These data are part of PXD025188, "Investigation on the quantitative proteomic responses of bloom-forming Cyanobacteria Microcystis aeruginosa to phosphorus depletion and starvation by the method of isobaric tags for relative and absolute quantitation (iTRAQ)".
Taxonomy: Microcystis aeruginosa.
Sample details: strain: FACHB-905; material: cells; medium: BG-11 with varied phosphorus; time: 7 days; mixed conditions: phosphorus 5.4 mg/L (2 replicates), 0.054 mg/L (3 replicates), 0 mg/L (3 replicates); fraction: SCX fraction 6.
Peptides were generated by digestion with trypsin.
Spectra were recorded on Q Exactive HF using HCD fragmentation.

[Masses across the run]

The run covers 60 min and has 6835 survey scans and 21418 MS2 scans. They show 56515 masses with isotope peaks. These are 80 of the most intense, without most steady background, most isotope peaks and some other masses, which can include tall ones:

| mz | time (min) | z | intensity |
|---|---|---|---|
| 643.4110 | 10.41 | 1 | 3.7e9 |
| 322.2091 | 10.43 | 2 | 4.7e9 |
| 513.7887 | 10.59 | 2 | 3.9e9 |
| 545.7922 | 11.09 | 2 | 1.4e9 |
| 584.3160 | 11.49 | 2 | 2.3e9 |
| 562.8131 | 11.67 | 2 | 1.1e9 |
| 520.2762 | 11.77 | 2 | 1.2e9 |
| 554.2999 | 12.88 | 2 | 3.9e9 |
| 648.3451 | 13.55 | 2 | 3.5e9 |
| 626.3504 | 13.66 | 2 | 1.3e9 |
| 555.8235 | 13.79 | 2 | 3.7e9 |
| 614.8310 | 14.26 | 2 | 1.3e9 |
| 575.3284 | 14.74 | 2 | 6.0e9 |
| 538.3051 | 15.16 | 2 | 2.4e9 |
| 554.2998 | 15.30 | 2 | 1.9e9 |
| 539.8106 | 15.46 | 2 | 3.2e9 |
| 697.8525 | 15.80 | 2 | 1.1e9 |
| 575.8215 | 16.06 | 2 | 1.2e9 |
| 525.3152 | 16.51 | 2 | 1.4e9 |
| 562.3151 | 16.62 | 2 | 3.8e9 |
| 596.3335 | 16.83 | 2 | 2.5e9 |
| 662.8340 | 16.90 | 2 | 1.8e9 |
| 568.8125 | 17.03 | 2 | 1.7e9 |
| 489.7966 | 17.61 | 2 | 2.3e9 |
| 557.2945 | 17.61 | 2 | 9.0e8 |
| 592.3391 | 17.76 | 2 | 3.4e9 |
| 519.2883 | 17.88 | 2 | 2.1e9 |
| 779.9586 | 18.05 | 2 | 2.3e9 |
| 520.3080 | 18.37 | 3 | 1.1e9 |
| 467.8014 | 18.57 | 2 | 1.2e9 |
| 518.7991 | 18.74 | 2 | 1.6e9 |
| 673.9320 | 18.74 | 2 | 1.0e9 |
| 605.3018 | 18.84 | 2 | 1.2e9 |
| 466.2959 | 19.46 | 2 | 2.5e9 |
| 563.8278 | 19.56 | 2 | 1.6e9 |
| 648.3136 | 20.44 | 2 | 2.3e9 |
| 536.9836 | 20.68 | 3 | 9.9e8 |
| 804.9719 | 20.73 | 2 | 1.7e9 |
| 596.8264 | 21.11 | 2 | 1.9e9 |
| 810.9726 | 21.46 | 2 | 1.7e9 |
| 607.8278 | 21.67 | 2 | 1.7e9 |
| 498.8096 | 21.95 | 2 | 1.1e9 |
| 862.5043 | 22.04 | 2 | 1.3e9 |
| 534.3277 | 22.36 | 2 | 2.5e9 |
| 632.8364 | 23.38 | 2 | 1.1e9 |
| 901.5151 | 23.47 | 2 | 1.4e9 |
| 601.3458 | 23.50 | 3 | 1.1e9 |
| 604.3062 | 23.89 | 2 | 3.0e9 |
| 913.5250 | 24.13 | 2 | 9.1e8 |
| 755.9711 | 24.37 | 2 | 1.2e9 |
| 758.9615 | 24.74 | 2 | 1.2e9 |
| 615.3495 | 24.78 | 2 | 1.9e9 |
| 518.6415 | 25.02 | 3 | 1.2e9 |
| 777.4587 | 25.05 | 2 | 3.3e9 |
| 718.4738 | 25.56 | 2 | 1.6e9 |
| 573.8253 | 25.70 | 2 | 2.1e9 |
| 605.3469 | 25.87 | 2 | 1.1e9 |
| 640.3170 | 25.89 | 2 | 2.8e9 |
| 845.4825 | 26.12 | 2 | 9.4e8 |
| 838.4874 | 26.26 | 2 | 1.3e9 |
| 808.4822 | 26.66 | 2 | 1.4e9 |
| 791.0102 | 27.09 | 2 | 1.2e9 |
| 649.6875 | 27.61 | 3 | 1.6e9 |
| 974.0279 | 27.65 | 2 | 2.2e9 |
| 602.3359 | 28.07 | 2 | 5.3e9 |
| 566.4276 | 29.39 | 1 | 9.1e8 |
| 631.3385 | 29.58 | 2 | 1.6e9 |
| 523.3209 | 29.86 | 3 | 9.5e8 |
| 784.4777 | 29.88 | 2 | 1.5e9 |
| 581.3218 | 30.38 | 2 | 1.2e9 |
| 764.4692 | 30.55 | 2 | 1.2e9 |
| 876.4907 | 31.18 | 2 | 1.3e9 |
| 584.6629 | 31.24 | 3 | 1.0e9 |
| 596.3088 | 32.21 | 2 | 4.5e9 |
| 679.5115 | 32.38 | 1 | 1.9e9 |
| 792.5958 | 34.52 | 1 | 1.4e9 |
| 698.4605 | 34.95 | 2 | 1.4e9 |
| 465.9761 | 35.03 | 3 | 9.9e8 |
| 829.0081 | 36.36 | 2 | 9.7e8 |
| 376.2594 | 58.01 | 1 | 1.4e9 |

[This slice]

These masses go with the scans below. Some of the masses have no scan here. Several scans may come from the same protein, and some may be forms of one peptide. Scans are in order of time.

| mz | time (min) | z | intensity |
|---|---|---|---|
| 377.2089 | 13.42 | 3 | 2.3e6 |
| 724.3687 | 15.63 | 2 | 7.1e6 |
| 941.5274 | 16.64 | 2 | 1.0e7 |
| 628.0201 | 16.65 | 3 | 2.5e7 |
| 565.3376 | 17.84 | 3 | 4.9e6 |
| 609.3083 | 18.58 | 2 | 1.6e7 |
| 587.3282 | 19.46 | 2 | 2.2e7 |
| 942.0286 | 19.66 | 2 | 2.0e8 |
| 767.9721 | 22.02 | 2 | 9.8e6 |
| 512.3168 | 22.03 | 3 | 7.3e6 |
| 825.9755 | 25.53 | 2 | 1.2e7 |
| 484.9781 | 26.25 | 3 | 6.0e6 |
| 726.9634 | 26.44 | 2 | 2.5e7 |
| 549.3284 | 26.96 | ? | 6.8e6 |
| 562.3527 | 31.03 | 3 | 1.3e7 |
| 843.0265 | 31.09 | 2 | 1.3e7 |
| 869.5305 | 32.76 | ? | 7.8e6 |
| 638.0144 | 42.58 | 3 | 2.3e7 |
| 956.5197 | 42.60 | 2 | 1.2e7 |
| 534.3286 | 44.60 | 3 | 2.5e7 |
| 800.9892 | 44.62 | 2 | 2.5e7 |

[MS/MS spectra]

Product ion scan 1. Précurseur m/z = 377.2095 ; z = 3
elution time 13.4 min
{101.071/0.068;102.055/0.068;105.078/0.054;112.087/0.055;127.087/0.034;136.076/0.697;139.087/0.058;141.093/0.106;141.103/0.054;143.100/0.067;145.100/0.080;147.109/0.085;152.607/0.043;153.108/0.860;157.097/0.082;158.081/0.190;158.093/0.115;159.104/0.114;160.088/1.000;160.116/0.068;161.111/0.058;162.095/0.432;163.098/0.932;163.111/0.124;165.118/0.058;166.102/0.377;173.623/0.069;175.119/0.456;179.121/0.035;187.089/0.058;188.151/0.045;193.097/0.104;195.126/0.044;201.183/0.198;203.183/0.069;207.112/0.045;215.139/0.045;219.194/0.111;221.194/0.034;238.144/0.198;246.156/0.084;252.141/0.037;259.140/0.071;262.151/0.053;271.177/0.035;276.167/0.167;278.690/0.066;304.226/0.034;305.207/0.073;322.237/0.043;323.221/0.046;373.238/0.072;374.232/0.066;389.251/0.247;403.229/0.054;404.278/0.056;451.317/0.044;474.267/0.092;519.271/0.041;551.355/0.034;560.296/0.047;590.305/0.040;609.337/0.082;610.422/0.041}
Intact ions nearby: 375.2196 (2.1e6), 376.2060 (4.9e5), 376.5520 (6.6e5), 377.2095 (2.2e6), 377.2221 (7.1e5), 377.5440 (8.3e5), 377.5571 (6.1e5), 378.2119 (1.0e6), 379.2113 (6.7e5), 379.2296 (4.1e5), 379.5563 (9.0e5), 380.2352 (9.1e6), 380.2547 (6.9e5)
Explained peaks: 136.076 [imm Y], 175.119 [y1], 389.251 [y3], 276.167 [y2], 158.093 [y1-NH3], 609.337 [y5], 259.140 [y2-NH3], 102.055 [imm E], 112.087 [imm R-NH3], 560.296 [b3-H2O]
Rank 1: [iTRAQ8plex]-SEGYLTR (fairly high)
From: Small ribosomal subunit protein uS9 (rpsI, B0JY34)

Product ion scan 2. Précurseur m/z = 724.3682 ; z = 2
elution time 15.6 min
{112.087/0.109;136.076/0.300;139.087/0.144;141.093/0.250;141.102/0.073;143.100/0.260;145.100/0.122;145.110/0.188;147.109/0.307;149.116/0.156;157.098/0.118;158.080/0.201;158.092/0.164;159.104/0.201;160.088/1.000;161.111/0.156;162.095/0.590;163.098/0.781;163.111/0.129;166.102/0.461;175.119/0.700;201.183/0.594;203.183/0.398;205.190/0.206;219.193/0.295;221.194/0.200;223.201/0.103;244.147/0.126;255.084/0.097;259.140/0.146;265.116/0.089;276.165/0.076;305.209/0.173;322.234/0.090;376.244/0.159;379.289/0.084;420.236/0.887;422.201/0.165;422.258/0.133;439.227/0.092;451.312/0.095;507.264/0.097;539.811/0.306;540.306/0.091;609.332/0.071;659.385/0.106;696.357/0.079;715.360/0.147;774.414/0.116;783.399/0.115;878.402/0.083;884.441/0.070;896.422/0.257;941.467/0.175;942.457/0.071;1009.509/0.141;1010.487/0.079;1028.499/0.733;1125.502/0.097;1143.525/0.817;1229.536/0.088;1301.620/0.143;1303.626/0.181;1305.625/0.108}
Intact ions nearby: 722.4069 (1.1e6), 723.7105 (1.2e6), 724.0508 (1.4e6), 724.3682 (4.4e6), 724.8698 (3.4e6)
Explained peaks: 420.236 [b1], 1028.499 [y10], 175.119 [y1], 136.076 [imm Y], 896.422 [b7], 941.467 [y9], 305.209 [whole tag], 422.201 [y3-NH3], 158.092 [y1-NH3], 715.360 [parent-H2O 2+], 259.140 [y2-NH3], 1009.509 [b8], 783.399 [y7], 112.087 [imm R-NH3], 507.264 [b2], 439.227 [y3], 878.402 [b7-H2O], 696.357 [y6], 1010.487 [y10-H2O], 276.165 [y2], 609.332 [y5], 884.441 [y8]
Rank 1: [iTRAQ8plex]-DSGTSSGIYTR (high)
From: GTP 3',8-cyclase (moaA, B0JNC2)

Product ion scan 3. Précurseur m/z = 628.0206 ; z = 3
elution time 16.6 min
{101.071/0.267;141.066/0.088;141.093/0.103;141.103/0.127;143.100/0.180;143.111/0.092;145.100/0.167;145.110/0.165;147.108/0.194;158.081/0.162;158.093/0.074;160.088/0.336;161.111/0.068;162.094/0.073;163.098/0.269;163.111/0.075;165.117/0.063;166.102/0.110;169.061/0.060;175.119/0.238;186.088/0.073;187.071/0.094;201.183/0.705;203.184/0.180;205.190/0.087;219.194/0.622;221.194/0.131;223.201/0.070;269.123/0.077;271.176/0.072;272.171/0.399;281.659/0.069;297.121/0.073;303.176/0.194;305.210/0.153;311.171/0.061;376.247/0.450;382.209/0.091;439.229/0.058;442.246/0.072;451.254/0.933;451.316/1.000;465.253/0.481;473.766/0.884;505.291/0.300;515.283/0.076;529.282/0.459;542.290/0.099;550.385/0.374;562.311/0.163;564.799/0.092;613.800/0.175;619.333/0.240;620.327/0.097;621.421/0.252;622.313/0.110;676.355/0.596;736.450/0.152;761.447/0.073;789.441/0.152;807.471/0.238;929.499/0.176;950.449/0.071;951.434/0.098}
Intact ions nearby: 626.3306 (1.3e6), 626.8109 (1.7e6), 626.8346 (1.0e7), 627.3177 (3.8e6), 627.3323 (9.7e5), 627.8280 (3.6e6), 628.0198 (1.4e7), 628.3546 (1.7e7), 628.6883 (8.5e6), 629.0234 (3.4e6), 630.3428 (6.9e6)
Explained peaks: 451.316 [y1], 676.355 [b5], 376.247 [b1], 550.385 [y2], 505.291 [b2], 101.071 [imm Q], 621.421 [y3], 619.333 [b4], 929.499 [b8-H2O], 562.311 [b3], 305.210 [whole tag], 789.441 [b6], 736.450 [y4], 761.447 [a6]
Rank 1: [iTRAQ8plex]-AEGGGLTGQADAVK[iTRAQ8plex] (high)
From: Small ribosomal subunit protein uS9 (rpsI, B0JY34)

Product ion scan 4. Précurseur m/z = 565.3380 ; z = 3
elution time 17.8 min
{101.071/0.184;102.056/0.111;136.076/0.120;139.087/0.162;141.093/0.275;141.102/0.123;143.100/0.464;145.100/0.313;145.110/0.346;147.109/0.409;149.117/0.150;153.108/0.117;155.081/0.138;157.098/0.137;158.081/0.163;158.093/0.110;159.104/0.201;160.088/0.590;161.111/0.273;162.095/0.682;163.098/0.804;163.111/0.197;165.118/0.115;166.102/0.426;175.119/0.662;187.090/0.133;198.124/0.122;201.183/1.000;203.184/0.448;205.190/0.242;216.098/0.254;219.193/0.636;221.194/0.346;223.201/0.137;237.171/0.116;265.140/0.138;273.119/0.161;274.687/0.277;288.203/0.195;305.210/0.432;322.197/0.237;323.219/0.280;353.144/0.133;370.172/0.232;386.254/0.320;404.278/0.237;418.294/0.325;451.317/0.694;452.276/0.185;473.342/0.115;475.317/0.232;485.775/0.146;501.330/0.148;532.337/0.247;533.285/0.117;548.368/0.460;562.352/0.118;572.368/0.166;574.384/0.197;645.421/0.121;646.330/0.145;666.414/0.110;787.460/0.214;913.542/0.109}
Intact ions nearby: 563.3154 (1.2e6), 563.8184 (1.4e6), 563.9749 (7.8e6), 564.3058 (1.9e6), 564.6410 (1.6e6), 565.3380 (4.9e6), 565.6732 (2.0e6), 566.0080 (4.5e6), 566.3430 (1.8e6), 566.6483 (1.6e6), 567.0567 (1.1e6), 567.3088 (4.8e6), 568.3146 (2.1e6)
Explained peaks: 451.317 [y1], 305.210 [whole tag], 418.294 [b1], 475.317 [b2], 574.384 [b3], 101.071 [imm Q], 645.421 [b4], 562.352 [y2-NH3], 913.542 [b7-H2O]
Rank 1: [iTRAQ8plex]-LGVATANPSQK[iTRAQ8plex] (medium)
From: Arginine--tRNA ligase (argS, B0JLI8), if the peptide is right

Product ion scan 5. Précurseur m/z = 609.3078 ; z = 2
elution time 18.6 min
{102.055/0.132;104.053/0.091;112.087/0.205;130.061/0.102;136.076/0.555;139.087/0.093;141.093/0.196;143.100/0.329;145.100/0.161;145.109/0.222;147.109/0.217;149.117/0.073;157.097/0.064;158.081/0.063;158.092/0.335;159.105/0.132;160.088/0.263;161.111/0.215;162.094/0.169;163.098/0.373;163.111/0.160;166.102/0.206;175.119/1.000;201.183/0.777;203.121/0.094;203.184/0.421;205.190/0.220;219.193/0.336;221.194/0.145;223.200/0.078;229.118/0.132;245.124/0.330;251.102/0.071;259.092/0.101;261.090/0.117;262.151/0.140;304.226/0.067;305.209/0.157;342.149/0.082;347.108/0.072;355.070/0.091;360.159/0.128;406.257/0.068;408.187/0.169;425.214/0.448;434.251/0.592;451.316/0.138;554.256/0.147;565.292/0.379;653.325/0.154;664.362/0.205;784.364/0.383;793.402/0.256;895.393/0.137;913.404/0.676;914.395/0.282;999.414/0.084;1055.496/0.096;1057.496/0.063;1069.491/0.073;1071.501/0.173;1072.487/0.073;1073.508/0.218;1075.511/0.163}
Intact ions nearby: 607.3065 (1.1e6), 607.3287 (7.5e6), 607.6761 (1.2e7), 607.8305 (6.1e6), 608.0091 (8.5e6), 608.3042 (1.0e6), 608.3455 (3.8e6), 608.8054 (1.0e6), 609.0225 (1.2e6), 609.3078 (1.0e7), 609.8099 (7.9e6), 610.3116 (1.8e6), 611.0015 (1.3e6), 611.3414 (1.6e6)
Explained peaks: 175.119 [y1], 434.251 [b1], 136.076 [imm Y], 425.214 [y3], 784.364 [y6], 565.292 [b2], 158.092 [y1-NH3], 245.124 [y2-NH3], 793.402 [b4], 112.087 [imm R-NH3], 664.362 [b3], 408.187 [y3-NH3], 653.325 [y5], 554.256 [y4], 262.151 [y2], 102.055 [imm E], 360.159 [internal MVE], 104.053 [imm M], 342.149 [internal MVE-H2O], 406.257 [a1]
Rank 1: [iTRAQ8plex]-EMVEYSR (high)
From: Lipopolysaccharide biosynthesis (MAE_37160, B0JNV8)

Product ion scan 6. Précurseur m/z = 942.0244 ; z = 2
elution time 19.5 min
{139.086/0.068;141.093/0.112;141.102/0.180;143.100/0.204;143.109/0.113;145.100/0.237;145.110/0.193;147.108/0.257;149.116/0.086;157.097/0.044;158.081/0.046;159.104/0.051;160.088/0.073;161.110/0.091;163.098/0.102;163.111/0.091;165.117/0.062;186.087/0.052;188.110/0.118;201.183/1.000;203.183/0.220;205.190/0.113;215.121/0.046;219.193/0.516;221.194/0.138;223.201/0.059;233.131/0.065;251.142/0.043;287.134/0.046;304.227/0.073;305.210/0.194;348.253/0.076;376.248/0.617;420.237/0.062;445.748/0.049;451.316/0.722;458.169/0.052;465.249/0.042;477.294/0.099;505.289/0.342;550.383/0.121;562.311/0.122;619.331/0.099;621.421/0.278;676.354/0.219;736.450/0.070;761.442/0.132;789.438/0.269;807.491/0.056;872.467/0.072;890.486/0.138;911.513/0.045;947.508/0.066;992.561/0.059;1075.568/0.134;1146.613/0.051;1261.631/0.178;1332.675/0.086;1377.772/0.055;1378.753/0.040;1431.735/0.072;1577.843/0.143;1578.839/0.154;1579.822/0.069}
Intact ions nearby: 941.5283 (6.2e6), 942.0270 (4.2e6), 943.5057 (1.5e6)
Explained peaks: 451.316 [y1], 376.248 [b1], 505.289 [b2], 621.421 [y3], 789.438 [b6], 676.354 [b5], 305.210 [whole tag], 1261.631 [b11], 890.486 [b7], 1075.568 [b9], 761.442 [a6], 562.311 [b3], 550.383 [y2], 619.331 [b4], 477.294 [a2], 1332.675 [b12], 348.253 [a1], 1431.735 [b13], 872.467 [b7-H2O], 736.450 [y4], 947.508 [b8], 992.561 [y7], 807.491 [y5], 1377.772 [y12], 186.087 [internal GQ], 1146.613 [b10], 287.134 [internal TGQ]
Rank 1: [iTRAQ8plex]-AEGGGLTGQADAVK[iTRAQ8plex] via the M+1 peak (high)
From: Small ribosomal subunit protein uS9 (rpsI, B0JY34)

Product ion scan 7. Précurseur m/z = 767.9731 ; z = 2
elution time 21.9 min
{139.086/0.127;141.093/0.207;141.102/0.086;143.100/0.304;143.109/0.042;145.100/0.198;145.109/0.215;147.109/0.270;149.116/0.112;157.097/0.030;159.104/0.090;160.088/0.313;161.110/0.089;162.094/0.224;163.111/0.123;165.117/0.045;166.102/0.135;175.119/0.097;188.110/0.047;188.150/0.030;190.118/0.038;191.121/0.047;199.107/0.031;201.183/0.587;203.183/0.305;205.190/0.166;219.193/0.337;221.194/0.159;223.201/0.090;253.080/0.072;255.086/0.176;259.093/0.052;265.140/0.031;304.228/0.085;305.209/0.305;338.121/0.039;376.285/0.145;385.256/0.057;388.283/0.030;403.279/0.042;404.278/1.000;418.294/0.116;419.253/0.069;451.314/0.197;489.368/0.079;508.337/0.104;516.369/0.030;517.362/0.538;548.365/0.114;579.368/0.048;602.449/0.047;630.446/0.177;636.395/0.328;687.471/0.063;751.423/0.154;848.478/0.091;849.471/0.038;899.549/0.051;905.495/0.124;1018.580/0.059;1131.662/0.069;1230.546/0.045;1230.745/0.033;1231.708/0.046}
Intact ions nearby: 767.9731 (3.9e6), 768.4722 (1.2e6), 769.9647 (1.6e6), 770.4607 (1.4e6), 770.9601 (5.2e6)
Explained peaks: 404.278 [b1], 517.362 [b2], 636.395 [y4], 305.209 [whole tag], 451.314 [y1], 630.446 [b3], 751.423 [y5], 376.285 [a1], 905.495 [y7], 508.337 [y2], 848.478 [y6], 489.368 [a2], 1131.662 [y9], 687.471 [b4], 1018.580 [y8], 899.549 [b6], 579.368 [y3], 602.449 [a3]
Rank 1: [iTRAQ8plex]-VIIGPN[Deamidated]GAGK[iTRAQ8plex] (high)
From: Urea transport system ATP-binding protein (MAE_06190, B0JPD0)

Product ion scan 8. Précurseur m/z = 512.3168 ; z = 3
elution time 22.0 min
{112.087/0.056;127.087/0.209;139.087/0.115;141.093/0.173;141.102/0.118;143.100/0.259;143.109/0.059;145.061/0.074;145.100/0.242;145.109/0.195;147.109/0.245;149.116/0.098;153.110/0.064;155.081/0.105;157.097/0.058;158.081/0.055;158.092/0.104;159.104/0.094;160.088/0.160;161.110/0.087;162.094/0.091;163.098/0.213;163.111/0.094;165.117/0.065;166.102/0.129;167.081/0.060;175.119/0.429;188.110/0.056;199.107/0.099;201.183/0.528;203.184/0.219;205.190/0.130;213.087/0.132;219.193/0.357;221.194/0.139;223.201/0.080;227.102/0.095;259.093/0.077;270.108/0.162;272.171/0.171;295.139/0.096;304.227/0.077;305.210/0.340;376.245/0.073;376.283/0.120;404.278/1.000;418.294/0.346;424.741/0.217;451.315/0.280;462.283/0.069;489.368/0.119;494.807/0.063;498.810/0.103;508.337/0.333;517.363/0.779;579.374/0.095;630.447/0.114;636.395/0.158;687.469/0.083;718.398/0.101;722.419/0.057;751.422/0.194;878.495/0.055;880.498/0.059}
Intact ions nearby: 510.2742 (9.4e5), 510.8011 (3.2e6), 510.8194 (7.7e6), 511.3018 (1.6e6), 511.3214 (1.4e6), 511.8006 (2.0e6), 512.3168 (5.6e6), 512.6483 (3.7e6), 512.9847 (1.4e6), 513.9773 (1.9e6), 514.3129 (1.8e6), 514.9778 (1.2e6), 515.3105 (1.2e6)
The same neutral mass as scan 7, in a different charge state and at about the same time. Recurring here: scan 7's b2, b3, b4, y1, y2, y3, y4 and y5.
Explained peaks: 404.278 [b1], 517.363 [b2], 305.210 [whole tag], 508.337 [y2], 451.315 [y1], 424.741 [y6 2+], 751.422 [y5], 270.108 [internal GPN[Deamidated]], 636.395 [y4], 376.283 [a1], 489.368 [a2], 630.447 [b3], 579.374 [y3], 687.469 [b4]
Rank 1: [iTRAQ8plex]-VIIGPN[Deamidated]GAGK[iTRAQ8plex] (high)
From: Urea transport system ATP-binding protein (MAE_06190, B0JPD0)

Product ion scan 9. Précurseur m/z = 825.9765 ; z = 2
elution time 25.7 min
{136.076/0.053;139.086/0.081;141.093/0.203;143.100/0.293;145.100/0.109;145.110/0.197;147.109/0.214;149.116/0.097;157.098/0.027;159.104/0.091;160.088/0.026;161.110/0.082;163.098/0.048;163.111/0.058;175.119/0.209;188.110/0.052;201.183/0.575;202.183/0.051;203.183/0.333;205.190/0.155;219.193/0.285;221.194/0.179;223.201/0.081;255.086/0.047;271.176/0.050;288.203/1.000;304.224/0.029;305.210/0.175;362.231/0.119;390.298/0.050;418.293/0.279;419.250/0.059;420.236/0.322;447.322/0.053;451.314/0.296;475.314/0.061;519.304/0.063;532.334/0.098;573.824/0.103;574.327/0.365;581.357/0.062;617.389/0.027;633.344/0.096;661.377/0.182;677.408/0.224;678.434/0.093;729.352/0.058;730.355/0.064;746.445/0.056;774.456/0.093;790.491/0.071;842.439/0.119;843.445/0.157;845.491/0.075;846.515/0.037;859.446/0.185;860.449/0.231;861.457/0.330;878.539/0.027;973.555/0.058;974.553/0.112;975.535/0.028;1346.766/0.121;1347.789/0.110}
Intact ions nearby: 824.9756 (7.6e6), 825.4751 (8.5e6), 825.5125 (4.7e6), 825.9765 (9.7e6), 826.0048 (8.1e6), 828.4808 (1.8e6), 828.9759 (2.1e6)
Explained peaks: 861.457 [b5], 420.236 [b1], 451.314 [y1], 677.408 [y3], 305.210 [whole tag], 843.445 [b5-H2O], 633.344 [b3], 790.491 [y4], 519.304 [b2]
Rank 1: [iTRAQ8plex]-DVNLDIPEK[iTRAQ8plex] (fairly high)
From: Phosphate transport ATP-binding protein (pstB2, B0JWH6)

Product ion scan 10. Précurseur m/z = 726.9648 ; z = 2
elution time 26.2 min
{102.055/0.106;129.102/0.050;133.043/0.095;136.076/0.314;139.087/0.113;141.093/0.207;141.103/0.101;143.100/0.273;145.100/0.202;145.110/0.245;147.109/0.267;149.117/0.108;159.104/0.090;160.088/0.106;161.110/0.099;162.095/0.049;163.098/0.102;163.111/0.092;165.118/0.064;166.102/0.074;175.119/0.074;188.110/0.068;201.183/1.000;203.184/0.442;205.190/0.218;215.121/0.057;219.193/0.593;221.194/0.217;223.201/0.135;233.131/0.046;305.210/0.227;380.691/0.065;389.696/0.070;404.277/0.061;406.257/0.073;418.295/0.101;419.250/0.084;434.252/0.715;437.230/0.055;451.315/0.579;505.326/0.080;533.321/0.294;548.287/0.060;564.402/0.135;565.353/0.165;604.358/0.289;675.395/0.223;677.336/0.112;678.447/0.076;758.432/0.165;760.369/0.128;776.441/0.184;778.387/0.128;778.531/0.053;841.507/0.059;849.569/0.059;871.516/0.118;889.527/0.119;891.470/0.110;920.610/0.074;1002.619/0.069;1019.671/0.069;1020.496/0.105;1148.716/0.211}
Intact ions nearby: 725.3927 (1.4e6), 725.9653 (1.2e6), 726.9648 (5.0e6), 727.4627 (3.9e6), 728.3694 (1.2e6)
Explained peaks: 434.252 [b1], 451.315 [y1], 533.321 [b2], 604.358 [b3], 305.210 [whole tag], 675.395 [b4], 776.441 [b5], 758.432 [b5-H2O], 564.402 [y2], 889.527 [b6], 871.516 [b6-H2O], 102.055 [imm E], 505.326 [a2], 920.610 [y6], 406.257 [a1], 1019.671 [y7], 1002.619 [b7], 849.569 [y5], 778.531 [y4]
Rank 1: [iTRAQ8plex]-EVAATLLK[iTRAQ8plex] (high)
From: Arginine--tRNA ligase (argS, B0JLI8)

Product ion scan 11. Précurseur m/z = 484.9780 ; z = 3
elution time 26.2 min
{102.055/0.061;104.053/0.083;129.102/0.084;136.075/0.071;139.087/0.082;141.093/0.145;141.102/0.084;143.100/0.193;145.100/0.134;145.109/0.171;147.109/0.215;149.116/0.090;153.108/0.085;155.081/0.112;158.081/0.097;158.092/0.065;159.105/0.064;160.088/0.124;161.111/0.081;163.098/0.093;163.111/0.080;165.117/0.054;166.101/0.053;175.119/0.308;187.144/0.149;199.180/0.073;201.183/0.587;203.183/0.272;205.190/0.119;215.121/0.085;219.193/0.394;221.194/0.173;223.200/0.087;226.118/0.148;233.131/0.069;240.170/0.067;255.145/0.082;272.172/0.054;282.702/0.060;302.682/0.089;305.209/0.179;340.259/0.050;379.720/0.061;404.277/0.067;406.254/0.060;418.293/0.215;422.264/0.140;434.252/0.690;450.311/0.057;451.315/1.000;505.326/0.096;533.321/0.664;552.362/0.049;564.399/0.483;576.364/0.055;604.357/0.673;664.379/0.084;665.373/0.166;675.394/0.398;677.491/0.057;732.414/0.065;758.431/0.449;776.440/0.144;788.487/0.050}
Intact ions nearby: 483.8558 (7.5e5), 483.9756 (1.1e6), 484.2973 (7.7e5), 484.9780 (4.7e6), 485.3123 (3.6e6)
Same neutral mass as scan 10, in a different charge state and at about the same time. Recurring here: scan 10's b1, b2, b3, b4, b5, y1 and y2.
Explained peaks: 451.315 [y1], 434.252 [b1], 604.357 [b3], 533.321 [b2], 564.399 [y2], 758.431 [b5-H2O], 675.394 [b4], 305.209 [whole tag], 776.440 [b5], 505.326 [a2], 102.055 [imm E], 282.702 [y2 2+], 406.254 [a1], 576.364 [a3]
Rank 1: [iTRAQ8plex]-EVAATLLK[iTRAQ8plex] (high)
From: Arginine--tRNA ligase (argS, B0JLI8)

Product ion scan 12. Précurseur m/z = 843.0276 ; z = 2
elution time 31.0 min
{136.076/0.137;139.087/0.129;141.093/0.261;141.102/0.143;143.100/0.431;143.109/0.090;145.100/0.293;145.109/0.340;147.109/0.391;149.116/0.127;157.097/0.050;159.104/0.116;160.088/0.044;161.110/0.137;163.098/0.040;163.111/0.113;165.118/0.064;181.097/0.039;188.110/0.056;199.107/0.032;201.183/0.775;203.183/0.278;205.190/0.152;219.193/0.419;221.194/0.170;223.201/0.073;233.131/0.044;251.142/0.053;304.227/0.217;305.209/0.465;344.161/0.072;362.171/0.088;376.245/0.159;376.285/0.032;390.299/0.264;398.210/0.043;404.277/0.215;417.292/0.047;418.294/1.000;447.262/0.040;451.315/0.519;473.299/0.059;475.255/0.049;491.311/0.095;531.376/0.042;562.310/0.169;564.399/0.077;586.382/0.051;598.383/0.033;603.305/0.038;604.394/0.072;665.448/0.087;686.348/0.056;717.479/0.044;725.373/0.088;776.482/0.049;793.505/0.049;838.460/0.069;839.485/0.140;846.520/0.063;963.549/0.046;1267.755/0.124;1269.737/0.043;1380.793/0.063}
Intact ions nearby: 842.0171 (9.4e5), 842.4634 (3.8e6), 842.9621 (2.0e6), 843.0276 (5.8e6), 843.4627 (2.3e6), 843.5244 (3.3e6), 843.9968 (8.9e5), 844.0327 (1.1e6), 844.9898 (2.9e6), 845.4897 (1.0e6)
Explained peaks: 418.294 [b1], 451.315 [y1], 305.209 [whole tag], 390.299 [a1], 136.076 [imm Y], 1267.755 [y8], 362.171 [internal PTY], 665.448 [y3], 564.399 [y2], 344.161 [internal PTY-H2O], 793.505 [y4], 475.255 [internal PTYI], 776.482 [y4-NH3], 598.383 [b3-H2O]
Rank 1: [iTRAQ8plex]-IPTYIQTIK[iTRAQ8plex] (high)
From: Small ribosomal subunit protein uS9 (rpsI, B0JY34)

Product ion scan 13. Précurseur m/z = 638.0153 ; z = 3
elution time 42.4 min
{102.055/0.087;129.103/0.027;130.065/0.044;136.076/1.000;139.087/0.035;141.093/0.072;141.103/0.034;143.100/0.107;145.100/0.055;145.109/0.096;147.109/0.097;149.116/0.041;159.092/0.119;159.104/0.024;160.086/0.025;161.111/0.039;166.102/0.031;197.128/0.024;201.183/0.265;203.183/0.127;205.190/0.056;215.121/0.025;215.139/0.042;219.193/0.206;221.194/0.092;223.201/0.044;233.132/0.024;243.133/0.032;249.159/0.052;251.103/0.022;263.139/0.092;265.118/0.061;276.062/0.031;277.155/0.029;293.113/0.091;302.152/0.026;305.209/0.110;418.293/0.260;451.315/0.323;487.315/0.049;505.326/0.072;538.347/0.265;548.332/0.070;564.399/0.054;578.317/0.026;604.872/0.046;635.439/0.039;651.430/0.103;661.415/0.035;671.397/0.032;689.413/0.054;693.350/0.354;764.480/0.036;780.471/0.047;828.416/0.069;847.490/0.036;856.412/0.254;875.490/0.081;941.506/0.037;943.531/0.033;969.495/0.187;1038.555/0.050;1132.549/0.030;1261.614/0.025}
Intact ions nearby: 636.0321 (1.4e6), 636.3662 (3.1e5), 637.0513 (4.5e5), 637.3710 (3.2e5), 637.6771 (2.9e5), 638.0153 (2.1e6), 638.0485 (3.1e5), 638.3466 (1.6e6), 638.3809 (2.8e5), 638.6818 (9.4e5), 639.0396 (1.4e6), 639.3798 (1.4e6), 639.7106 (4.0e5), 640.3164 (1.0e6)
Explained peaks: 136.076 [imm Y], 693.350 [b3], 451.315 [y1], 538.347 [y2], 418.293 [b1], 856.412 [b4], 969.495 [b5], 305.209 [whole tag], 651.430 [y3], 293.113 [internal YE], 102.055 [imm E], 828.416 [a4], 265.118 [internal YE-CO], 249.159 [internal YL-CO], 780.471 [y4], 215.139 [internal EL-CO], 941.506 [a5], 943.531 [y5], 243.133 [internal EL], 276.062 [internal C[Carbamidomethyl]D], 1132.549 [b6], 277.155 [internal YL]
Rank 1: [iTRAQ8plex]-LC[Carbamidomethyl]DYLYELSK[iTRAQ8plex] (high)
From: Arginine--tRNA ligase (argS, B0JLI8)

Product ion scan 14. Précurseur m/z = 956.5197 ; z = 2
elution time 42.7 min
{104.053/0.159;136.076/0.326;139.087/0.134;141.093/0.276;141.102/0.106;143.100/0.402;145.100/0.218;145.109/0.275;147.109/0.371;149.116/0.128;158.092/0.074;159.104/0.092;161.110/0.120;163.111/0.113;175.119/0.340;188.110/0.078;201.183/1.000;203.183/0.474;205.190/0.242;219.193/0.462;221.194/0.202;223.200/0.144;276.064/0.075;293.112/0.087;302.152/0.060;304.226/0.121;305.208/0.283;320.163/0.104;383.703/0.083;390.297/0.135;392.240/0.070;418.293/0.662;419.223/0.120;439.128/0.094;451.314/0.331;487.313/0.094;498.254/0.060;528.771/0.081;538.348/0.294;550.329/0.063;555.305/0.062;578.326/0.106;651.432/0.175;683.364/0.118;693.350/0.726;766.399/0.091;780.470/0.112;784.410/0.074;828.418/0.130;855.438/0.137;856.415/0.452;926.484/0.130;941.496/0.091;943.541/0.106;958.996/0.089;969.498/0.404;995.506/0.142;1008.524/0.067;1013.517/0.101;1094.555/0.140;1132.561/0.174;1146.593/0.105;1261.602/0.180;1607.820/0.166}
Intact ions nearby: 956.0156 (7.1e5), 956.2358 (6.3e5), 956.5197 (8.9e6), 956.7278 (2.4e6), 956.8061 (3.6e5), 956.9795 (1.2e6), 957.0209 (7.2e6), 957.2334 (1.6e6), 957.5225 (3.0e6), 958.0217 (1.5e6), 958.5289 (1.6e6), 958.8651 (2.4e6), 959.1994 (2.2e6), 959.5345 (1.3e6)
The same neutral mass as scan 13, in a different charge state and at about the same time. The peaks in common include scan 13's b4, b5, b6, y1, y2, y3, y4 and y5.
Explained peaks: 693.350 [b3], 418.293 [b1], 856.415 [b4], 969.498 [b5], 451.314 [y1], 136.076 [imm Y], 538.348 [y2], 1261.602 [b7], 651.432 [y3], 1132.561 [b6], 390.297 [a1], 828.418 [a4], 780.470 [y4], 943.541 [y5], 578.326 [b2], 439.128 [internal C[Carbamidomethyl]DY], 550.329 [a2]
Rank 1: [iTRAQ8plex]-LC[Carbamidomethyl]DYLYELSK[iTRAQ8plex] (high)
From: Arginine--tRNA ligase (argS, B0JLI8)

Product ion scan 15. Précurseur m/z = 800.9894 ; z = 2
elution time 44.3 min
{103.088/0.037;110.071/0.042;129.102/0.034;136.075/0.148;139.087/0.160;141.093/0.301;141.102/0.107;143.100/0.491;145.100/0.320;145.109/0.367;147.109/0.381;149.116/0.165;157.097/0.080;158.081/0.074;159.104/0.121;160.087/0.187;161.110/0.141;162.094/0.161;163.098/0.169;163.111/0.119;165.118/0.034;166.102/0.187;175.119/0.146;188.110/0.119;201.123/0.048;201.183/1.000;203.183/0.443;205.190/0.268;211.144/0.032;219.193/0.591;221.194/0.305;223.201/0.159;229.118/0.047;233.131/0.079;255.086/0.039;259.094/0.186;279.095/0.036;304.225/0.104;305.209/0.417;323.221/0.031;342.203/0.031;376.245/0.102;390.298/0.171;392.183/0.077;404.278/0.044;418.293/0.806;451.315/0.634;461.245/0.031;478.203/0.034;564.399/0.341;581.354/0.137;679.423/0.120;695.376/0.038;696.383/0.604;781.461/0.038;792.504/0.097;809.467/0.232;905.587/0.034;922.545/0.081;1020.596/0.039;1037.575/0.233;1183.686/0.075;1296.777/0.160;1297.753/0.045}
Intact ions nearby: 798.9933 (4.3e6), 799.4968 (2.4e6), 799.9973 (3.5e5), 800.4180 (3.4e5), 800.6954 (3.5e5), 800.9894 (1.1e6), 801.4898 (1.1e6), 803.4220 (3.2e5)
Explained peaks: 418.293 [b1], 451.315 [y1], 696.383 [b3], 305.209 [whole tag], 564.399 [y2], 1037.575 [b6], 809.467 [b4], 390.298 [a1], 136.075 [imm Y], 581.354 [b2], 679.423 [y3], 792.504 [y4], 922.545 [b5], 1183.686 [y7], 905.587 [y5]
Rank 1: [iTRAQ8plex]-IYDILDIK[iTRAQ8plex] (high)
From: Arginine--tRNA ligase (argS, B0JLI8)

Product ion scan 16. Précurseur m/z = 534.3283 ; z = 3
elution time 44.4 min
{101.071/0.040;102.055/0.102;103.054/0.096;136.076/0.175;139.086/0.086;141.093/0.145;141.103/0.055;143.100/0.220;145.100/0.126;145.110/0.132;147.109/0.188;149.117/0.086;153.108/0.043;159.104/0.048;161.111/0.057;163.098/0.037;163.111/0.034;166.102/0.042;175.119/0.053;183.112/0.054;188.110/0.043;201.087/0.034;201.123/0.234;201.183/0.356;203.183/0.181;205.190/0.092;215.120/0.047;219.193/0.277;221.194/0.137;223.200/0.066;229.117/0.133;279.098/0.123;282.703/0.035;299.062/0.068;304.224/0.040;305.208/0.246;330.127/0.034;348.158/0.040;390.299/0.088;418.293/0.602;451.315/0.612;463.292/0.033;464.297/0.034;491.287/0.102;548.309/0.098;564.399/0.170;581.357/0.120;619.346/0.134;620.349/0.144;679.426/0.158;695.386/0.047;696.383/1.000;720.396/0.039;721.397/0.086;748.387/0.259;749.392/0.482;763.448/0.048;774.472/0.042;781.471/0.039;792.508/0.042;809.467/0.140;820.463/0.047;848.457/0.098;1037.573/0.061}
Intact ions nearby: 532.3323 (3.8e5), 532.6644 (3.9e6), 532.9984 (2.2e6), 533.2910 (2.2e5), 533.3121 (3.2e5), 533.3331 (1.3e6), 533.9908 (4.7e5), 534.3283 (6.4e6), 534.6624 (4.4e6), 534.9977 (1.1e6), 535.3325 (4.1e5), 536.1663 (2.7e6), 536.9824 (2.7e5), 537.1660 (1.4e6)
Same neutral mass as scan 15, at another charge and at about the same time. Shared peaks include that scan's b2, b3, b4, b6, y1, y2, y3 and y4.
Explained peaks: 696.383 [b3], 451.315 [y1], 418.293 [b1], 305.208 [whole tag], 136.076 [imm Y], 564.399 [y2], 679.426 [y3], 809.467 [b4], 581.357 [b2], 390.299 [a1], 1037.573 [b6], 792.508 [y4], 781.471 [a4], 282.703 [y2 2+]
Rank 1: [iTRAQ8plex]-IYDILDIK[iTRAQ8plex] (high)
From: Arginine--tRNA ligase (argS, B0JLI8)

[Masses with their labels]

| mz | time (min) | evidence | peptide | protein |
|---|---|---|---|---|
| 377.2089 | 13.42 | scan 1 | [iTRAQ8plex]-SEGYLTR | rpsI |
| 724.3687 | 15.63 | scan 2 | [iTRAQ8plex]-DSGTSSGIYTR | moaA |
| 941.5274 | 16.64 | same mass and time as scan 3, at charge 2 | [iTRAQ8plex]-AEGGGLTGQADAVK[iTRAQ8plex] | rpsI |
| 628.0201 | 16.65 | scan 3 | [iTRAQ8plex]-AEGGGLTGQADAVK[iTRAQ8plex] | rpsI |
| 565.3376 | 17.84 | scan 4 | [iTRAQ8plex]-LGVATANPSQK[iTRAQ8plex] (uncertain) | argS, if the peptide is right |
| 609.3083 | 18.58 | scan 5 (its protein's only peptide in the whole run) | [iTRAQ8plex]-EMVEYSR | Lipopolysaccharide biosynthesis (B0JNV8) (rests on one peptide) |
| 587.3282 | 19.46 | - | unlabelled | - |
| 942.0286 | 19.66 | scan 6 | [iTRAQ8plex]-AEGGGLTGQADAVK[iTRAQ8plex] via the M+1 peak | rpsI |
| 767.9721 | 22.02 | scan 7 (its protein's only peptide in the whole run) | [iTRAQ8plex]-VIIGPN[Deamidated]GAGK[iTRAQ8plex] | Urea transport system ATP-binding protein (B0JPD0) (rests on one peptide) |
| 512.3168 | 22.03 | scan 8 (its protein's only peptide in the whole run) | [iTRAQ8plex]-VIIGPN[Deamidated]GAGK[iTRAQ8plex] | Urea transport system ATP-binding protein (B0JPD0) (rests on one peptide) |
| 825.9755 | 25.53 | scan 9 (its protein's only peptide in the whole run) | [iTRAQ8plex]-DVNLDIPEK[iTRAQ8plex] | pstB2 (rests on one peptide) |
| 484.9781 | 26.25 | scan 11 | [iTRAQ8plex]-EVAATLLK[iTRAQ8plex] | argS |
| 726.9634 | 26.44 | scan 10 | [iTRAQ8plex]-EVAATLLK[iTRAQ8plex] | argS |
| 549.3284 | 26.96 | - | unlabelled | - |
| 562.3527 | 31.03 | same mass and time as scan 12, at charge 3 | [iTRAQ8plex]-IPTYIQTIK[iTRAQ8plex] | rpsI |
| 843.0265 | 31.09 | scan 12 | [iTRAQ8plex]-IPTYIQTIK[iTRAQ8plex] | rpsI |
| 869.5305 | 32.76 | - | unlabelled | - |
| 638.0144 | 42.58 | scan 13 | [iTRAQ8plex]-LC[Carbamidomethyl]DYLYELSK[iTRAQ8plex] | argS |
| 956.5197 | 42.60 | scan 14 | [iTRAQ8plex]-LC[Carbamidomethyl]DYLYELSK[iTRAQ8plex] | argS |
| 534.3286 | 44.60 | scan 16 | [iTRAQ8plex]-IYDILDIK[iTRAQ8plex] | argS |
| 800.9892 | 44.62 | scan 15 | [iTRAQ8plex]-IYDILDIK[iTRAQ8plex] | argS |

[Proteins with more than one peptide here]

- Scans 1, 3, 6 and 12: 3 peptides of Small ribosomal subunit protein uS9 (rpsI, B0JY34). These scans cover residues 48-56, 74-87 and 107-113 of its 137 residues.
- Scans 10, 11, 13, 14, 15 and 16: 3 peptides of Arginine--tRNA ligase (argS, B0JLI8). These scans cover residues 60-67, 249-256 and 528-537 of its 585 residues. Scan 4 may belong here too.